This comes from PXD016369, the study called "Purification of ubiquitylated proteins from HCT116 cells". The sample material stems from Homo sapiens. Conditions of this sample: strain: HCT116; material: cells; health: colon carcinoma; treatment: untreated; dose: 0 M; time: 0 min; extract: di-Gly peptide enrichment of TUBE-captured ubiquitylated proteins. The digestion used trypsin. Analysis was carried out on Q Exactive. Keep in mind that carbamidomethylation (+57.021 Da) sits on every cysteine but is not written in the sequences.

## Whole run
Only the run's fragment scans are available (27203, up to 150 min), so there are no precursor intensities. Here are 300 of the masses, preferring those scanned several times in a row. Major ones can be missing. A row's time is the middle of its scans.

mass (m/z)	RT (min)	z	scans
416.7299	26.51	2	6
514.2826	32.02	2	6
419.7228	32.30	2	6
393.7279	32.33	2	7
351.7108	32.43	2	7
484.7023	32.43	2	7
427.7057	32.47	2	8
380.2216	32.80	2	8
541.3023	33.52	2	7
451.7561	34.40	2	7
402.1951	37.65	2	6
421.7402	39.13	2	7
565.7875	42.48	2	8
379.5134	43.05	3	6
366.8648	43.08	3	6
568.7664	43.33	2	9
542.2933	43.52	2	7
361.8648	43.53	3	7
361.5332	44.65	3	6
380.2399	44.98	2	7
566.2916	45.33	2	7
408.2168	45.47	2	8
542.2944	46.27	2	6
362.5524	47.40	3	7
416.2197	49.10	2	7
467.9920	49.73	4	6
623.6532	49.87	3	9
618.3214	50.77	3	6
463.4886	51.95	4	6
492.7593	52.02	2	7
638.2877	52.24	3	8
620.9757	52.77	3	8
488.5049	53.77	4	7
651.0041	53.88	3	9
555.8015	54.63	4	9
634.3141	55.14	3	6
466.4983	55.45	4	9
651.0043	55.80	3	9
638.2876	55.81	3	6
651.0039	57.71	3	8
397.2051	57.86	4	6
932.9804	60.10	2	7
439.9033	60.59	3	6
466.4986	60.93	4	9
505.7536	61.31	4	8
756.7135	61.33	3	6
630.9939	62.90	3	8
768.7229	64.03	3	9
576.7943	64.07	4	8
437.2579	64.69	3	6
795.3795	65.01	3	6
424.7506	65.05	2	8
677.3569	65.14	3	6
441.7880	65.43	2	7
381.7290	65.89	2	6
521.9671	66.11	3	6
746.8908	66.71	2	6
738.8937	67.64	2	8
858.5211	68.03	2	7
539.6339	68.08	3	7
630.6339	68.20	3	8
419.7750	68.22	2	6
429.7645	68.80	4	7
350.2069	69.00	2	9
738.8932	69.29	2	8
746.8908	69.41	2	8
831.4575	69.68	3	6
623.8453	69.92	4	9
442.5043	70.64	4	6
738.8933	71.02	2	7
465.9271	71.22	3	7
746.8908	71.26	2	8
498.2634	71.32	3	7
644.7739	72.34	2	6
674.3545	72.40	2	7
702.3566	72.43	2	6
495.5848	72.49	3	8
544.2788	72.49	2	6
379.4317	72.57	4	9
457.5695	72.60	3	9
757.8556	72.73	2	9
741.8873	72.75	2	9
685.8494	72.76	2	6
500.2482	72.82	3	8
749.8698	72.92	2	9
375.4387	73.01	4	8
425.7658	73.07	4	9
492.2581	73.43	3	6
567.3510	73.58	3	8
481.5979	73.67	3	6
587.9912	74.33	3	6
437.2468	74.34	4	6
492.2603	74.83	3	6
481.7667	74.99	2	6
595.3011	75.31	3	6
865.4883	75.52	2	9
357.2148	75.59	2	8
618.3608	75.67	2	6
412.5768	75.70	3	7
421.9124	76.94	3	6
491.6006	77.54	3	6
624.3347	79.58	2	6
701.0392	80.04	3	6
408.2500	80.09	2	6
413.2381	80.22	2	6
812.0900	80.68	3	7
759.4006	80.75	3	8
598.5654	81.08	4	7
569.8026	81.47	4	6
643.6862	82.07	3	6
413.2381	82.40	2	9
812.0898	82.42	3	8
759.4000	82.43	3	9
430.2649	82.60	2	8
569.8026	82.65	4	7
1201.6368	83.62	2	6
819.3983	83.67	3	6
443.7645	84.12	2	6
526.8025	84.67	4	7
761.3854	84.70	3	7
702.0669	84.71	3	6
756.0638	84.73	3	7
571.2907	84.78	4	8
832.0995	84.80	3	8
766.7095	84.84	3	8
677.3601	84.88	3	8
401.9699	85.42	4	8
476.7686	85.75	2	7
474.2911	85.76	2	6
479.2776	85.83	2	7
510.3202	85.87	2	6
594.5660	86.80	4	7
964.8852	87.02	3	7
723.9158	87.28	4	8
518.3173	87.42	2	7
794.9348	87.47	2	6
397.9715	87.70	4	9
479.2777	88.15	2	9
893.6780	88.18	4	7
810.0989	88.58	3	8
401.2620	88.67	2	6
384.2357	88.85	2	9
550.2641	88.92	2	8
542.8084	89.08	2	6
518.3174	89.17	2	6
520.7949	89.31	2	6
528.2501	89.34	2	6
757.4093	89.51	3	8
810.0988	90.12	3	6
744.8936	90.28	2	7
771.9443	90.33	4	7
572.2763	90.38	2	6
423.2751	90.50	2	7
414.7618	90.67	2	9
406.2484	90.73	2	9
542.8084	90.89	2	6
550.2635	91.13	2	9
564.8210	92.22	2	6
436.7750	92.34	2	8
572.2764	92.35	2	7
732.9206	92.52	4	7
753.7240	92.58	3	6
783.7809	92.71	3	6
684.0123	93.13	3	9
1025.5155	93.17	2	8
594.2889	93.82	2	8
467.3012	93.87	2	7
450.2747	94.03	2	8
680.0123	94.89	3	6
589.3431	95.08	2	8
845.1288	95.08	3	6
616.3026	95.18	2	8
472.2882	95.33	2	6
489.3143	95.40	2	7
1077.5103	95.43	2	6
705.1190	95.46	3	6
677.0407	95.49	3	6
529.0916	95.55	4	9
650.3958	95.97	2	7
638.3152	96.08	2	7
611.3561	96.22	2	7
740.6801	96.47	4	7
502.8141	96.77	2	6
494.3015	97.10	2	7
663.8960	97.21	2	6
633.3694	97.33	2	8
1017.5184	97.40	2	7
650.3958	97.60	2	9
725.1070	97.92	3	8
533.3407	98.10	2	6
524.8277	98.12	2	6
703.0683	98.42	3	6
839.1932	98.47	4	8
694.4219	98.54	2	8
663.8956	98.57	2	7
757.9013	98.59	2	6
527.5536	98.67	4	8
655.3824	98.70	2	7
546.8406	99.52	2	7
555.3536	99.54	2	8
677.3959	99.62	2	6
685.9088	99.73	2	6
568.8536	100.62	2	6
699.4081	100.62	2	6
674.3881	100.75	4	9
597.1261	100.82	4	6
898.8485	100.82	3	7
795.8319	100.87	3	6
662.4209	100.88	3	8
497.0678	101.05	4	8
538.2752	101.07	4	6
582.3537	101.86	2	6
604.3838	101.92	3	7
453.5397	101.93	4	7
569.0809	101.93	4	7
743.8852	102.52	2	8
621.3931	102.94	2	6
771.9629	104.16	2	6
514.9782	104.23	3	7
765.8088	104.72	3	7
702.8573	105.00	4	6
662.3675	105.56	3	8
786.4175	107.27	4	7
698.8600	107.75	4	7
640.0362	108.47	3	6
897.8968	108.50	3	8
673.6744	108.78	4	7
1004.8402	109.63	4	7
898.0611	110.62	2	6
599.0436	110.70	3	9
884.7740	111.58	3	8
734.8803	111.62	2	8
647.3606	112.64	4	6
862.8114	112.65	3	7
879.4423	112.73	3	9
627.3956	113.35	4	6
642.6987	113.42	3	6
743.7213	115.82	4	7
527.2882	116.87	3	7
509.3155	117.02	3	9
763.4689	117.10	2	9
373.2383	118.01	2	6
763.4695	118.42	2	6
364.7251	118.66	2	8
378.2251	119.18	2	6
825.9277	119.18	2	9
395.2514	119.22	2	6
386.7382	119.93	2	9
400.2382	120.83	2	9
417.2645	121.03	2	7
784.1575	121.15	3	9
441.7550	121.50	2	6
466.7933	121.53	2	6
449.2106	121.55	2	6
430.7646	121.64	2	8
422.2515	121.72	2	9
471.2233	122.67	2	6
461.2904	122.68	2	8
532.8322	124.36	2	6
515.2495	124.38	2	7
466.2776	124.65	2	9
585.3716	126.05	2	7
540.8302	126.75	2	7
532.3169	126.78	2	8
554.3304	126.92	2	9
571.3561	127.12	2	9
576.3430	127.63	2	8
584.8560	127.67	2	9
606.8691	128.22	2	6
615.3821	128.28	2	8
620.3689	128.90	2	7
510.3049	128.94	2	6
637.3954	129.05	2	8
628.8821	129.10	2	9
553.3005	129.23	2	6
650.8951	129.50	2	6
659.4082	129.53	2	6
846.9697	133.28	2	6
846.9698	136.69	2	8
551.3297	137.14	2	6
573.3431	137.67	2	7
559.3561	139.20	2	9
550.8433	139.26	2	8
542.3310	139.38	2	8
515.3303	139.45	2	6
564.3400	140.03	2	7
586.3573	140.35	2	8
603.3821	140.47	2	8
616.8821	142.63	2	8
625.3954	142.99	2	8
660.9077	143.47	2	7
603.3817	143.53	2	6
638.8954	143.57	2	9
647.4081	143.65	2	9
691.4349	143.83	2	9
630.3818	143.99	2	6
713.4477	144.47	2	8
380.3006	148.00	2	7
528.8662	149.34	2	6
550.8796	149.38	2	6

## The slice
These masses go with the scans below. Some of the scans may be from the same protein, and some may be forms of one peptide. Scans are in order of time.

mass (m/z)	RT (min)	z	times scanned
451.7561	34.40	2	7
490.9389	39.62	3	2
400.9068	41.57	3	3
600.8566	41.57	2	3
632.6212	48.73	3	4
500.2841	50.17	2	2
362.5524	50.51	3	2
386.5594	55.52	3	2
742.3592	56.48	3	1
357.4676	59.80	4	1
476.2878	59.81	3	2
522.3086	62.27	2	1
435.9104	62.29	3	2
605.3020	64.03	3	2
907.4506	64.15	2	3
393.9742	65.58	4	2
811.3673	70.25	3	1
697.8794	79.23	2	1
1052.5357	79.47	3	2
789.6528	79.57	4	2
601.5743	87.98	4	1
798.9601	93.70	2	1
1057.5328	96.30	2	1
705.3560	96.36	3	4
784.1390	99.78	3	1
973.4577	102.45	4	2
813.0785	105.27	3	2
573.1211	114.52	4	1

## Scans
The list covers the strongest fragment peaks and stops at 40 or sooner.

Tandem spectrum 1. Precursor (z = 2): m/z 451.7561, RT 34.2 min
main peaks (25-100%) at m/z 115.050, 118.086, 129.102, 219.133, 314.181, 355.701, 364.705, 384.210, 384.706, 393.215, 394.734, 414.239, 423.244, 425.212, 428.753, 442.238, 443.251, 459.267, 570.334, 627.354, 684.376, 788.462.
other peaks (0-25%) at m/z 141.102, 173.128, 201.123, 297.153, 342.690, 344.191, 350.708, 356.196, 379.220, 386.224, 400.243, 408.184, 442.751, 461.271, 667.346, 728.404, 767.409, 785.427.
Suggested sequence: KGQQK(+114.04)TV, probability 98%
Annotation: y2 at 219.133, b3 at 314.181, b5 at 684.376, y1 at 118.086, b4 at 442.238, b4-NH3 at 425.212, b6-NH3^2 at 384.706, b6-H2O^2 at 384.210, b6^2 at 393.215, p-H2O^2 M+1 at 443.251, p-H2O^2 at 442.751, b6 at 785.427, internal K(+114.04)T at 344.191, y2-H2O at 201.123, b5^2 at 342.690, y3 at 461.271, b3-NH3 at 297.153, b5-NH3 at 667.346, b6-H2O at 767.409

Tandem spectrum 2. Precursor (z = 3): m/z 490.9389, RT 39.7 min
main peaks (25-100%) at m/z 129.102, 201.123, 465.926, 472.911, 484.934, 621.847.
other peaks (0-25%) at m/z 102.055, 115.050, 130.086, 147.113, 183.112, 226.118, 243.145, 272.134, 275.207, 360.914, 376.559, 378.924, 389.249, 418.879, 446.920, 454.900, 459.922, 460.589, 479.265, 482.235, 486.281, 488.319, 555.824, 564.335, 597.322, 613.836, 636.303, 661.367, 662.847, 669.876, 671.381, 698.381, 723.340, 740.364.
Suggested sequence: EVDRPGSK(+114.04)VNKK, probability 98%
Annotation: p-H2O^3 at 484.934, y10^2 at 621.847, y1-H2O at 129.102, a2 at 201.123, b4-H2O at 482.235, y9^2 at 564.335, b11^2 at 662.847, y1 at 147.113, y4 at 488.319, y1-NH3 at 130.086, y8^2 at 486.281, y3 at 389.249, y11^2 at 671.381, y2 at 275.207, b6-H2O at 636.303, b7-H2O at 723.340, internal NK at 243.145, a1 at 102.055, y9^3 at 376.559, internal DR at 272.134, y9-NH3^2 at 555.824

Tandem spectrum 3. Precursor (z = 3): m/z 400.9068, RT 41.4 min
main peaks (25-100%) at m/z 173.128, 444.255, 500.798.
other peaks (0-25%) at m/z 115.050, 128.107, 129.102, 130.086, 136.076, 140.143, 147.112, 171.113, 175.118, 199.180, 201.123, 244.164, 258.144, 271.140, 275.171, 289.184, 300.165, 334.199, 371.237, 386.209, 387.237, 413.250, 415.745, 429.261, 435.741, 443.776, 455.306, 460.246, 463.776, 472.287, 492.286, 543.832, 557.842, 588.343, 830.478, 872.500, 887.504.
Suggested sequence: SLIGK(+114.04)KGQQK, probability 95%
Annotation: a2 at 173.128, y8^2 at 500.798, y7^2 at 444.255, y6^2 at 415.745, b2 at 201.123, y1-H2O at 129.102, y4 at 460.246, y1 at 147.112, y5 at 588.343, y7 at 887.504, y1-NH3 at 130.086, y8-NH3^2 at 492.286, internal IGK(+114.04) at 413.250, internal GK(+114.04) at 300.165, y7-NH3^2 at 435.741, y2-NH3 at 258.144, y2 at 275.171, y8^3 at 334.199, b6^2 at 371.237, internal IG at 171.113, b8^2 at 463.776, y6 at 830.478

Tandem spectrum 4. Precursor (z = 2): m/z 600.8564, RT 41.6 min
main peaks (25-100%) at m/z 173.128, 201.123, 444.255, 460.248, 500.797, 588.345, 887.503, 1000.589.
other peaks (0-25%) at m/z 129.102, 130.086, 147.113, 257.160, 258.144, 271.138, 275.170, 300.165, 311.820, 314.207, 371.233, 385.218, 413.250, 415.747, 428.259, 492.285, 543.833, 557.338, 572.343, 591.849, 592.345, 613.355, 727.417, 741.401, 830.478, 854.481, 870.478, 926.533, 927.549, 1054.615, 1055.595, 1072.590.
Same neutral mass as scan 3, in a different charge state and at about the same time. The peaks in common include scan 3's y2, y4, y5, y6, y6^2, y7, y7^2 and y8^2.
Suggested sequence: SLIGK(+114.04)KGQQK, probability 99%
Annotation: a2 at 173.128, b2 at 201.123, y7 at 887.503, y8^2 at 500.797, y7^2 at 444.255, y8 at 1000.589, y5 at 588.345, y4 at 460.248, y1-H2O at 129.102, p-NH3^2 at 592.345, y7-NH3 at 870.478, y1 at 147.113, y6 at 830.478, b5 at 613.355, p-H2O^2 at 591.849, y2-NH3 at 258.144, y9^2 at 557.338, y2 at 275.170, b3 at 314.207, y1-NH3 at 130.086, y6^2 at 415.747, b8 at 926.533, y8-NH3^2 at 492.285, internal IGK(+114.04) at 413.250, y2-H2O at 257.160, b9 at 1054.615, b4 at 371.233, internal GK(+114.04) at 300.165, internal GK(+114.04)K at 428.259, y3-H2O at 385.218

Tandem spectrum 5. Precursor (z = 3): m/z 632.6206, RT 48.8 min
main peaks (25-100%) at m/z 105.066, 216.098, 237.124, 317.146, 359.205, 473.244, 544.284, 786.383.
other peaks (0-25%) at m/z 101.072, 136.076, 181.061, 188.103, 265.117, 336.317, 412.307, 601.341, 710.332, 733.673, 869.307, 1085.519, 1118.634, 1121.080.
Suggested sequence: SQTYESDGK(+114.04)NQANPSR, probability 90%
Annotation: y3 at 359.205, b2 at 216.098, y7 at 786.383, y5 at 544.284, y4 at 473.244, y4^2 at 237.124, b3 at 317.146, internal TY at 265.117, a2 at 188.103, Imm-Y at 136.076, Imm-Q at 101.072

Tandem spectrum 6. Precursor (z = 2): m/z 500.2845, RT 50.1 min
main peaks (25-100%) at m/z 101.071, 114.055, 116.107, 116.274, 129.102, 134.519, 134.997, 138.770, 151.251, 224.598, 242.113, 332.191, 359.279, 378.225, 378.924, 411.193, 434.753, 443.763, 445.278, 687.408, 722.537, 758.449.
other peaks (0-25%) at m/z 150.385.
Suggested sequence: (+42.01)-AQAK(+114.04)INAK, probability 99%
Annotation: y6 at 758.449, b2 at 242.113, Imm-Q at 101.071, y4 at 445.278, y5 at 687.408, y1-H2O at 129.102, y3 at 332.191, b1 at 114.055, y7^2 at 443.763

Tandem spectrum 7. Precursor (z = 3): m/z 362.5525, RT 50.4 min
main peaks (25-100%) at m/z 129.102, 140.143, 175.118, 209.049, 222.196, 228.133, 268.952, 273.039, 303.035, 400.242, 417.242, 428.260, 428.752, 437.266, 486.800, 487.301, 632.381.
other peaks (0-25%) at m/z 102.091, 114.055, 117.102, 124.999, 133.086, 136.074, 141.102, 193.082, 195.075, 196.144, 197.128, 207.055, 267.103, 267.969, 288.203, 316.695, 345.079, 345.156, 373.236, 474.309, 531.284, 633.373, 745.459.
Suggested sequence: (+42.01)-AVQISK(+114.04)KR, probability 60%; alternatively (+42.01)-AVQISKK(+114.04)R, probability 40%
Same sequence; the site is what is uncertain.
Annotation under the best match: y6-NH3^2 at 428.752, y1 at 175.118, y4 at 632.381, y7^2 M+1 at 487.301, y7^2 at 486.800, y6^2 at 437.266, y6-H2O^2 at 428.260, y5^2 at 373.236, y5 at 745.459, b1 at 114.055, y4^2 at 316.695

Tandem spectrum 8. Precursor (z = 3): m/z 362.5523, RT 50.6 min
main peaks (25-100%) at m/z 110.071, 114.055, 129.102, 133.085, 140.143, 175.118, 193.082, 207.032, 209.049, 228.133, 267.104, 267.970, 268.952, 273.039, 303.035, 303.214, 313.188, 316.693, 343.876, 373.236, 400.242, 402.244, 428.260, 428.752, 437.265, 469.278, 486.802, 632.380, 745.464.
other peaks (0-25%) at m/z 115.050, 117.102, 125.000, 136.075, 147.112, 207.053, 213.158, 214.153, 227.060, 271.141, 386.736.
Suggested sequence: (+42.01)-AVQISK(+114.04)KR, probability 95%
Annotation: y6-NH3^2 at 428.752, y6-H2O^2 at 428.260, y5 at 745.464, y4 at 632.380, y1 at 175.118, y6^2 at 437.265, y5^2 at 373.236, y7^2 at 486.802, b1 at 114.055, y2 at 303.214, a3 at 313.188, y4^2 at 316.693

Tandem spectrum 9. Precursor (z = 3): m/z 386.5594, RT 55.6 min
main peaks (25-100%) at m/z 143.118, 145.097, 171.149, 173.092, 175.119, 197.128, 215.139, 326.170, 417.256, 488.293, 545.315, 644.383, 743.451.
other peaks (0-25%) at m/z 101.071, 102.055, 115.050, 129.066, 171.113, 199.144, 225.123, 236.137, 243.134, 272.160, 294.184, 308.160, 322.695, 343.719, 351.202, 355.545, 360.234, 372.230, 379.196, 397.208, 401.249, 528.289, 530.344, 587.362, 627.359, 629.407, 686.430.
Suggested sequence: ELTAVVQK(+114.04)R, probability 99%
Annotation: y3 at 545.315, y4 at 644.383, a2 at 215.139, internal TA at 173.092, internal TA-CO at 145.097, y2 at 417.256, y5 at 743.451, internal VV-CO at 171.149, internal AV-CO at 143.118, b3-H2O at 326.170, y1 at 175.119, y4^2 at 322.695, internal AV at 171.113, b2-H2O at 225.123, internal TAV at 272.160, b4-H2O at 397.208, y3-NH3 at 528.289, Imm-Q at 101.071, y5^2 at 372.230, a1 at 102.055, internal VV at 199.144, b2 at 243.134, y4-NH3 at 627.359

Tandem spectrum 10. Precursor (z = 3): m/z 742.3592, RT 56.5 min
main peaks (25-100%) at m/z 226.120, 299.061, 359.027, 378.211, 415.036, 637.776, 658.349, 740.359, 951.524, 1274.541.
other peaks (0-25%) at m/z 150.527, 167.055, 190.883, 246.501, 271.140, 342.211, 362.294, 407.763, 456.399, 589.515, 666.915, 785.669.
Suggested sequence: VK(+114.04)TSQPPVPQGEAEEDSQGK, probability 60%
Annotation: y12^2 at 637.776, b5 at 658.349, y12 at 1274.541, b8 at 951.524, b6^2 at 378.211, b2 at 342.211

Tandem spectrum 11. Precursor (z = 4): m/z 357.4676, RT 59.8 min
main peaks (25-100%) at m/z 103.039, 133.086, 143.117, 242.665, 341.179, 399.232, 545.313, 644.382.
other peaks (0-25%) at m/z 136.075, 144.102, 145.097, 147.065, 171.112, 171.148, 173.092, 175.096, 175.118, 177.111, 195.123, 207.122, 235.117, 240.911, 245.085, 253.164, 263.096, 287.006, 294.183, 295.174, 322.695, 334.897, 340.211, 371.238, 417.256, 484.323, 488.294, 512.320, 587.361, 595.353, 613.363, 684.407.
Compared with scan 9, the neutral mass is about 269.18 Da heavier. Recurring here: that scan's y1, y2, y3, y4 and y4^2. Shifted by that mass: that scan's b2 to 512.320 (b4 here).
Suggested sequence: IRELTAVVQK(+114.04)R, probability 99%
Annotation: y4 at 644.382, y3 at 545.313, b3 at 399.232, b4 at 512.320, a3 at 371.238, b6 at 684.407, y1 at 175.118, a4 at 484.323, b5-H2O at 595.353, y2 at 417.256, b2-NH3 at 253.164, b5 at 613.363, y4^2 at 322.695

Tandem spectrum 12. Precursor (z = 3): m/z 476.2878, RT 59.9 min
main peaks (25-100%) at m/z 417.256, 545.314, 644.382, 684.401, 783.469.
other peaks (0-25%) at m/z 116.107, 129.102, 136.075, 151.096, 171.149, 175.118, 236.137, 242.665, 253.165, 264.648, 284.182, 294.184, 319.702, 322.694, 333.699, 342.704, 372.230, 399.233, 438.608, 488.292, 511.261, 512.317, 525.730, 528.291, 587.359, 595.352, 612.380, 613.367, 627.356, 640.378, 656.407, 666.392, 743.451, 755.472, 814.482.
The same neutral mass as scan 11, in a different charge state and at about the same time. Shared peaks include that scan's b4, b5, b6, y1, y2, y3, y4 and y4^2.
Suggested sequence: IRELTAVVQK(+114.04)R, probability 99%
Annotation: b6 at 684.401, y4 at 644.382, y3 at 545.314, b7 at 783.469, y2 at 417.256, a7 at 755.472, y5 at 743.451, y1 at 175.118, a6 at 656.407, b5-H2O at 595.352, b5 at 613.367, y4^2 at 322.694, y3-NH3 at 528.291, y6 at 814.482, y4-NH3 at 627.356, b4 at 512.317, b3 at 399.233, b6-H2O^2 at 333.699, b6^2 at 342.704, b2-NH3 at 253.165, b6-H2O at 666.392, y5^2 at 372.230, y3-NH3^2 at 264.648

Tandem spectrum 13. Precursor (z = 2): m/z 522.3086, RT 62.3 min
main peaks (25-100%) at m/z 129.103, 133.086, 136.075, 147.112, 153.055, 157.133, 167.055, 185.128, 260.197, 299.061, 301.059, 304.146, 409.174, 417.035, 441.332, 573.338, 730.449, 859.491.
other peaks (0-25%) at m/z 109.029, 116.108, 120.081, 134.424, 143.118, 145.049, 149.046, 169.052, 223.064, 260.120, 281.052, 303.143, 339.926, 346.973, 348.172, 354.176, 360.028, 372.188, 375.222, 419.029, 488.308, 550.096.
Suggested sequence: ALEK(+114.04)IDLK, probability 99%
Annotation: a2 at 157.133, y6 at 859.491, y1-H2O at 129.103, y2 at 260.197, b2 at 185.128, y1 at 147.112, y5 at 730.449, y4 at 488.308, y3 at 375.222

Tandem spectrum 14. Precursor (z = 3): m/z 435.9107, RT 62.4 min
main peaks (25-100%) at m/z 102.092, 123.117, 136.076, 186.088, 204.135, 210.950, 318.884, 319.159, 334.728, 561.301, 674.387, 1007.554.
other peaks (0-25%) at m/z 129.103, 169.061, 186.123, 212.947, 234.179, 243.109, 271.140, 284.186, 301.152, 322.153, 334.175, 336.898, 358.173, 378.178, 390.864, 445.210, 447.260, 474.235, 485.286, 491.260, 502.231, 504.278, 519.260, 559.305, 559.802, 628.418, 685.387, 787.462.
Suggested sequence: IGQGYLIK(+114.04)DGK, probability 99%
Annotation: y4 at 561.301, y5 at 674.387, Imm-Y at 136.076, y2 at 204.135, y3 at 319.159, internal GQ at 186.088, y8 at 1007.554, b5 at 519.260, y6 at 787.462, internal GQG at 243.109, y1-H2O at 129.103, internal GYL at 334.175, internal GYLI at 447.260, b8-H2O^2 at 485.286, internal K(+114.04)D at 358.173, y8^2 at 504.278, y3-H2O at 301.152, y9-NH3^2 at 559.802, a5 at 491.260, b5-NH3 at 502.231, y9-H2O^2 at 559.305, y2-H2O at 186.123

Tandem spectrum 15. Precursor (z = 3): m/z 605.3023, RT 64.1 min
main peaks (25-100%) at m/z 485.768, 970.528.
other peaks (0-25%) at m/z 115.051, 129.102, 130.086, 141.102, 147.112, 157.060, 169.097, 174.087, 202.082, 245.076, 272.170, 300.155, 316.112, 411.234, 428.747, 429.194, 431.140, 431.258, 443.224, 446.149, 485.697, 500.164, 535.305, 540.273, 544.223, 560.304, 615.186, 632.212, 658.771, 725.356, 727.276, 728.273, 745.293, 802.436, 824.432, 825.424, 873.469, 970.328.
Suggested sequence: NSDEADLVPAK(+114.04)EANVK, probability 99%
Annotation: y8^2 at 485.768, y8 at 970.528, b6 at 632.212, b2 at 202.082, a2 at 174.087, y6 at 802.436, y1 at 147.112, y5 at 560.304, internal DEAD at 431.140, y7 at 873.469, b7-NH3 at 728.273, internal DE at 245.076, b7 at 745.293, internal DEA at 316.112, internal ADL at 300.155, internal PAK(+114.04) at 411.234, b4 at 446.149, y9^2 at 535.305, b7-H2O at 727.276, internal PA at 169.097, b5-NH3 at 500.164, internal PA-CO at 141.102, y4 at 431.258, y1-NH3 at 130.086, b6-NH3 at 615.186, internal PAK(+114.04)EAN at 725.356, y1-H2O at 129.102, internal PAK(+114.04)E at 540.273, internal EADL at 429.194, internal AK(+114.04)E at 443.224

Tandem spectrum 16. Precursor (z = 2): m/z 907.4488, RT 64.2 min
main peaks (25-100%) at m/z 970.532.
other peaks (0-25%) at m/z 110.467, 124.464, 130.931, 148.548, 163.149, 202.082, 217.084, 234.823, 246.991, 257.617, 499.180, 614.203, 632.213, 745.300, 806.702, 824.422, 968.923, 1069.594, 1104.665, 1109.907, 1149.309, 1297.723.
The same neutral mass as scan 15, in a different charge state and at about the same time. The peaks in common include scan 15's b2, b6, b7 and y8.
Suggested sequence: NSDEADLVPAK(+114.04)EANVK, probability 85%
Annotation: y8 at 970.532, y9 at 1069.594, b7 at 745.300, y11 at 1297.723, b2 at 202.082, b6-H2O at 614.203, b6 at 632.213, b5-H2O at 499.180

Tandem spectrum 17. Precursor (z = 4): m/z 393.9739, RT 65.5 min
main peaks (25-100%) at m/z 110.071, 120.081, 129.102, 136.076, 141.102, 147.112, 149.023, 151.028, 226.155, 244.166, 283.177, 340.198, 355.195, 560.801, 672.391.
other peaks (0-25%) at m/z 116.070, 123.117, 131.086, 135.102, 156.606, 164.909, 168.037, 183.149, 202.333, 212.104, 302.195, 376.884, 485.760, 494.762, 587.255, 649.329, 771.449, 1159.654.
Suggested sequence: K(+114.04)PLPDHVSIVEPK, probability 99%
Annotation: y2 at 244.166, y1-H2O at 129.102, y10^2 at 560.801, Imm-H at 110.071, b2 at 340.198, y2-H2O at 226.155, y6 at 672.391, y3-H2O at 355.195, y1 at 147.112, b8^2 at 494.762, b8-H2O^2 at 485.760, internal PDHVSI at 649.329, y7 at 771.449

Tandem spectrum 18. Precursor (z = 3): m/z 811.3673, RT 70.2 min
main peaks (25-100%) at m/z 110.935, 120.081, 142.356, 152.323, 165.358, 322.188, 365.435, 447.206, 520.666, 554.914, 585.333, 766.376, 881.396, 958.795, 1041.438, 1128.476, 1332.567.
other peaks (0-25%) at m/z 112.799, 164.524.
Suggested sequence: K(+114.04)QTLGQNDTGFSCDGTANTFR, probability 90%
Annotation: y10 at 1128.476, y7 at 766.376, y8 at 881.396, Imm-F at 120.081, y9 at 1041.438, y12 at 1332.567, b4 at 585.333, y2 at 322.188

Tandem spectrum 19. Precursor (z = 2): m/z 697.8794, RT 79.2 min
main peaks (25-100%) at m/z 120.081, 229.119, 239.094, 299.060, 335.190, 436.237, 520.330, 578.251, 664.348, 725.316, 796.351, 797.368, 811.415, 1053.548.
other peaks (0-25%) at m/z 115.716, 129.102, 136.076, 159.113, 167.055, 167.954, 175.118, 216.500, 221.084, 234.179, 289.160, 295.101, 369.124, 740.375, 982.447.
Suggested sequence: IDLK(+114.04)FIDTTSK, probability 99%
Annotation: y7 at 811.415, Imm-F at 120.081, y6 at 664.348, b2 at 229.119, y8 at 1053.548, y4 at 436.237, y3 at 335.190, y1-H2O at 129.102

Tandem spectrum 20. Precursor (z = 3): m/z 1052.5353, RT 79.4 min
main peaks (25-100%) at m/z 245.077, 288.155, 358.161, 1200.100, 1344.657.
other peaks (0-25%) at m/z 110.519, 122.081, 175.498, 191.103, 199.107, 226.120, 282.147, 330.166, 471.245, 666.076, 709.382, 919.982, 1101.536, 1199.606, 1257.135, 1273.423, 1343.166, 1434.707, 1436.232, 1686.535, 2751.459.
Suggested sequence: DEILPTTPISEQK(+114.04)GGKPEPPAM(+15.99)PQPVPTA, probability 30%; alternatively DEILPTTPISEQKGGK(+114.04)PEPPAM(+15.99)PQPVPTA, probability 30%
Same sequence; the site is what is uncertain.
Annotation under the best match: y3 at 288.155, b3 at 358.161, b2 at 245.077, internal PT at 199.107, y7 at 709.382, internal PQ at 226.120, a3 at 330.166, b4 at 471.245, y2 at 191.103

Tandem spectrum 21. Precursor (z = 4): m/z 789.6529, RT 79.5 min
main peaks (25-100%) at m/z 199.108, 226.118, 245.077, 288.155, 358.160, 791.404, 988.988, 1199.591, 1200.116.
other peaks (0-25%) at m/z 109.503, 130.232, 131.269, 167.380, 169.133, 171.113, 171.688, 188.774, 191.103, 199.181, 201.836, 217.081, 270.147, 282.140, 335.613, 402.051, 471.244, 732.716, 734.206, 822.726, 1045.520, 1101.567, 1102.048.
Suggested sequence: DEILPTTPISEQKGGK(+114.04)PEPPAM(+15.99)PQPVPTA, probability 30%; alternatively DEILPTTPISEQK(+114.04)GGKPEPPAM(+15.99)PQPVPTA, probability 30%
Same sequence; the site is what is uncertain.
Annotation under the best match: y3 at 288.155, b2 at 245.077, b3 at 358.160, internal PT at 199.108, internal PQ at 226.118, a2 at 217.081, b4 at 471.244, y2 at 191.103, y3-H2O at 270.147, internal PT-CO at 171.113

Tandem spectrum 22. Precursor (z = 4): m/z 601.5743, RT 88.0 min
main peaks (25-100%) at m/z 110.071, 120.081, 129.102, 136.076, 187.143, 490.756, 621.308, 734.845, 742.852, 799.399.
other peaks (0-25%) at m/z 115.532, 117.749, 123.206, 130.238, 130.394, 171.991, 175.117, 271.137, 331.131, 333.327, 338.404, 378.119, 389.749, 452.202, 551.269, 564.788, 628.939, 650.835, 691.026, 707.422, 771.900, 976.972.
Suggested sequence: TKHLLNVINENFGTLAFCRR, probability 90%
Annotation: y12^2 at 742.852, Imm-F at 120.081, y10^2 at 621.308, y8^2 at 490.756, Imm-H at 110.071, y13^2 at 799.399, b6 at 707.422, y1 at 175.117

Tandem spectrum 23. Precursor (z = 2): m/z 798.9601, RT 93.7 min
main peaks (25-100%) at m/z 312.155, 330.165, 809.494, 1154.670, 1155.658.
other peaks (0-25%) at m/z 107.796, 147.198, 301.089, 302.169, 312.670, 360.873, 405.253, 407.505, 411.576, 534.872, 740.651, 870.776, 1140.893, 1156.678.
Suggested sequence: (+42.01)-SSILPFTPPVVK(+114.04)R, probability 90%
Annotation: y9 at 1154.670, b3 at 330.165, y6 at 809.494, b3-H2O at 312.155, a3 at 302.169, y6^2 at 405.253

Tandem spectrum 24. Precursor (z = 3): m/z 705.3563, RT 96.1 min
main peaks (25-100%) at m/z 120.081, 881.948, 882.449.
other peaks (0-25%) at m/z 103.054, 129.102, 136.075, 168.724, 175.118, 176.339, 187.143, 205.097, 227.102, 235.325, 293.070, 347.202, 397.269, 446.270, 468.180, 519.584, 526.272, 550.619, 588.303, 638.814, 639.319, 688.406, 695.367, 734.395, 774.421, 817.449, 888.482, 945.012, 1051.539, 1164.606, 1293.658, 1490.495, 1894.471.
Suggested sequence: FGFPEGSVELYAEK(+114.04)VATR, probability 99%
Annotation: Imm-F at 120.081, y15^2 M+1 at 882.449, y15^2 at 881.948, y7 at 888.482, Imm-Y at 136.075, y15^3 at 588.303, y8 at 1051.539, b2 at 205.097, y4 at 446.270, y5 at 688.406, y6 at 817.449, internal PE at 227.102, y1 at 175.118, y3 at 347.202, y8^2 at 526.272

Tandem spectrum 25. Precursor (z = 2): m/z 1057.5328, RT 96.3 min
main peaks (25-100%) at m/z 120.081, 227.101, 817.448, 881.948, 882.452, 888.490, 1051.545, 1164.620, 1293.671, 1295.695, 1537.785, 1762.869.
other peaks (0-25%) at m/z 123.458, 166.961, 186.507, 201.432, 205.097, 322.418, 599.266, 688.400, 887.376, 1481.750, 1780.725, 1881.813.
Same neutral mass as scan 24, in a different charge state and at about the same time. Shared peaks include scan 24's b2, y5, y6, y7, y8 and y15^2.
Suggested sequence: FGFPEGSVELYAEK(+114.04)VATR, probability 90%
Annotation: y15^2 M+1 at 882.452, y15^2 at 881.948, y8 at 1051.545, Imm-F at 120.081, y10 at 1293.671, y7 at 888.490, y15 at 1762.869, y6 at 817.448, y9 at 1164.620, internal PE at 227.101, y5 at 688.400, b2 at 205.097, internal PEGSVE at 599.266

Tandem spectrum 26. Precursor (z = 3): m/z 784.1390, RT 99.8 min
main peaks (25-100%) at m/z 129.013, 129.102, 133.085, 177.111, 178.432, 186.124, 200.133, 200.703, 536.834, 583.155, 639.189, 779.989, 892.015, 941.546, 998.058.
Suggested sequence: GKLGLVGVNLTLDGVKSWLKPR, probability 60%
Annotation: b2 at 186.124, y16^2 at 892.015, y17^2 at 941.546

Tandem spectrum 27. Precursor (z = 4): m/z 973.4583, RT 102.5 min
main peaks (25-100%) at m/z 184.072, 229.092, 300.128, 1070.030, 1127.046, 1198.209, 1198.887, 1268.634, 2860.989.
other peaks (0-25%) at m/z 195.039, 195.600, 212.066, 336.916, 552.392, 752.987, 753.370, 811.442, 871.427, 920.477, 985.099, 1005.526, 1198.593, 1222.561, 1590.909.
Suggested sequence: NNASTDYDLSDK(+114.04)SINPLGGFVHYGEVTNDFVM(+15.99)LK, probability 60%
Annotation: b2 at 229.092, y19^2 at 1070.030, y20^2 at 1127.046, b3 at 300.128, b2-NH3 at 212.066

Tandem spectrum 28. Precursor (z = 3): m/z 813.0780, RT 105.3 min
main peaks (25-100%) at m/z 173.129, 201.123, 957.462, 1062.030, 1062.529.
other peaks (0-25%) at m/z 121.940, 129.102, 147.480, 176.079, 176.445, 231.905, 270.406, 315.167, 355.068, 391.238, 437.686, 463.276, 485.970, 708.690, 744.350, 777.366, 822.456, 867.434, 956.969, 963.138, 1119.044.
Suggested sequence: SINPLGGFVHYGEVTNDFVMLK, probability 60%
Annotation: a2 at 173.129, y19^2 M+1 at 1062.529, b2 at 201.123, y19^2 at 1062.030, y17^2 at 956.969, y20^2 at 1119.044, b3 at 315.167, y1-H2O at 129.102, y3 at 391.238

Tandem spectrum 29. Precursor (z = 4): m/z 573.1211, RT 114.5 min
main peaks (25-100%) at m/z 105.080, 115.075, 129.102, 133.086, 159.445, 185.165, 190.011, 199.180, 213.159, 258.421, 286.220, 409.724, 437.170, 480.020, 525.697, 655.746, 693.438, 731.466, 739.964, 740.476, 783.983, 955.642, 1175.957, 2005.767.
Suggested sequence: VLLVGLKGLGAEIAKNLILAGVK, probability 60%
Annotation: a2 at 185.165, y1-H2O at 129.102, y16^2 at 783.983, b2 at 213.159, y9 at 955.642

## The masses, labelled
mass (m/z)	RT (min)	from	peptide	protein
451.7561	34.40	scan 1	KGQQK(+114.04)TV	H2AZ1
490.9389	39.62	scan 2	EVDRPGSK(+114.04)VNKK	RPL3
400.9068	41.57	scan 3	SLIGK(+114.04)KGQQK	H2AZ1 (or a close relative)
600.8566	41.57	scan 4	SLIGK(+114.04)KGQQK	H2AZ1 (or a close relative)
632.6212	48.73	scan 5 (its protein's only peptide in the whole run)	SQTYESDGK(+114.04)NQANPSR	ADAM9 (rests on one peptide)
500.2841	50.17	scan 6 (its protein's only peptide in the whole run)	(+42.01)-AQAK(+114.04)INAK	BAG2 (rests on one peptide)
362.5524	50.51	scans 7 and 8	(+42.01)-AVQISK(+114.04)KR	RPS3
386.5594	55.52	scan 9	ELTAVVQK(+114.04)R	RPS3
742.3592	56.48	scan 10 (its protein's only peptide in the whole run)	VK(+114.04)TSQPPVPQGEAEEDSQGK (uncertain)	GTF3C1, if the peptide is right (rests on one peptide)
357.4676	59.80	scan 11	IRELTAVVQK(+114.04)R	RPS3
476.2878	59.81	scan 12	IRELTAVVQK(+114.04)R	RPS3
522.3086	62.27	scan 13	ALEK(+114.04)IDLK	RPL3
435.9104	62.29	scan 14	IGQGYLIK(+114.04)DGK	RPL3
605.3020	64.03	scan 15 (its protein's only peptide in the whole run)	NSDEADLVPAK(+114.04)EANVK	CBX1 (rests on one peptide)
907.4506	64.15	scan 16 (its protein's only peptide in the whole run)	NSDEADLVPAK(+114.04)EANVK	CBX1 (rests on one peptide)
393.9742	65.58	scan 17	K(+114.04)PLPDHVSIVEPK	RPS3
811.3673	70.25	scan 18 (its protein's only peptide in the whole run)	K(+114.04)QTLGQNDTGFSCDGTANTFR	BTBD1 (rests on one peptide)
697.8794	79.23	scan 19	IDLK(+114.04)FIDTTSK	RPL3
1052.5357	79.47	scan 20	DEILPTTPISEQK(+114.04)GGKPEPPAM(+15.99)PQPVPTA (only a guess)	RPS3, if the peptide is right
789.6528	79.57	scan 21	DEILPTTPISEQKGGK(+114.04)PEPPAM(+15.99)PQPVPTA (only a guess)	RPS3, if the peptide is right
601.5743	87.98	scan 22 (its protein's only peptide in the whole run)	TKHLLNVINENFGTLAFCRR	METAP2 (rests on one peptide)
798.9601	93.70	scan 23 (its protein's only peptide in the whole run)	(+42.01)-SSILPFTPPVVK(+114.04)R	SMAD2 (rests on one peptide)
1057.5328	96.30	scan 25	FGFPEGSVELYAEK(+114.04)VATR	RPS3
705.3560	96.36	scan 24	FGFPEGSVELYAEK(+114.04)VATR	RPS3
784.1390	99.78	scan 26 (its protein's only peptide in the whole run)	GKLGLVGVNLTLDGVKSWLKPR (uncertain)	ACLY, if the peptide is right (rests on one peptide)
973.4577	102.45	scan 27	NNASTDYDLSDK(+114.04)SINPLGGFVHYGEVTNDFVM(+15.99)LK (uncertain)	RPL3, if the peptide is right
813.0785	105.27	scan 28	SINPLGGFVHYGEVTNDFVMLK (uncertain)	RPL3, if the peptide is right
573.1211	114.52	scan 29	VLLVGLKGLGAEIAKNLILAGVK (uncertain)	SAE1, if the peptide is right

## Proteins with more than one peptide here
- Scans 1, 3 and 4: 2 peptides of Histone H2A.Z (H2AZ1, P0C0S5). These scans cover residues 117-128 of its 128 residues. 1 of the peptides could also come from a close relative.
- Scans 2, 13, 14 and 19: 4 peptides of Large ribosomal subunit protein uL3 (RPL3, P39023). These scans cover residues 59-70, 287-297 and 359-373 of its 403 residues. Scans 27 and 28 may belong here too.
- Scans 7, 8, 9, 11, 12, 17, 24 and 25: 5 peptides of Small ribosomal subunit protein uS3 (RPS3, P23396). These scans cover residues 2-9, 66-94 and 202-214 of its 243 residues. Scans 20 and 21 may belong here too.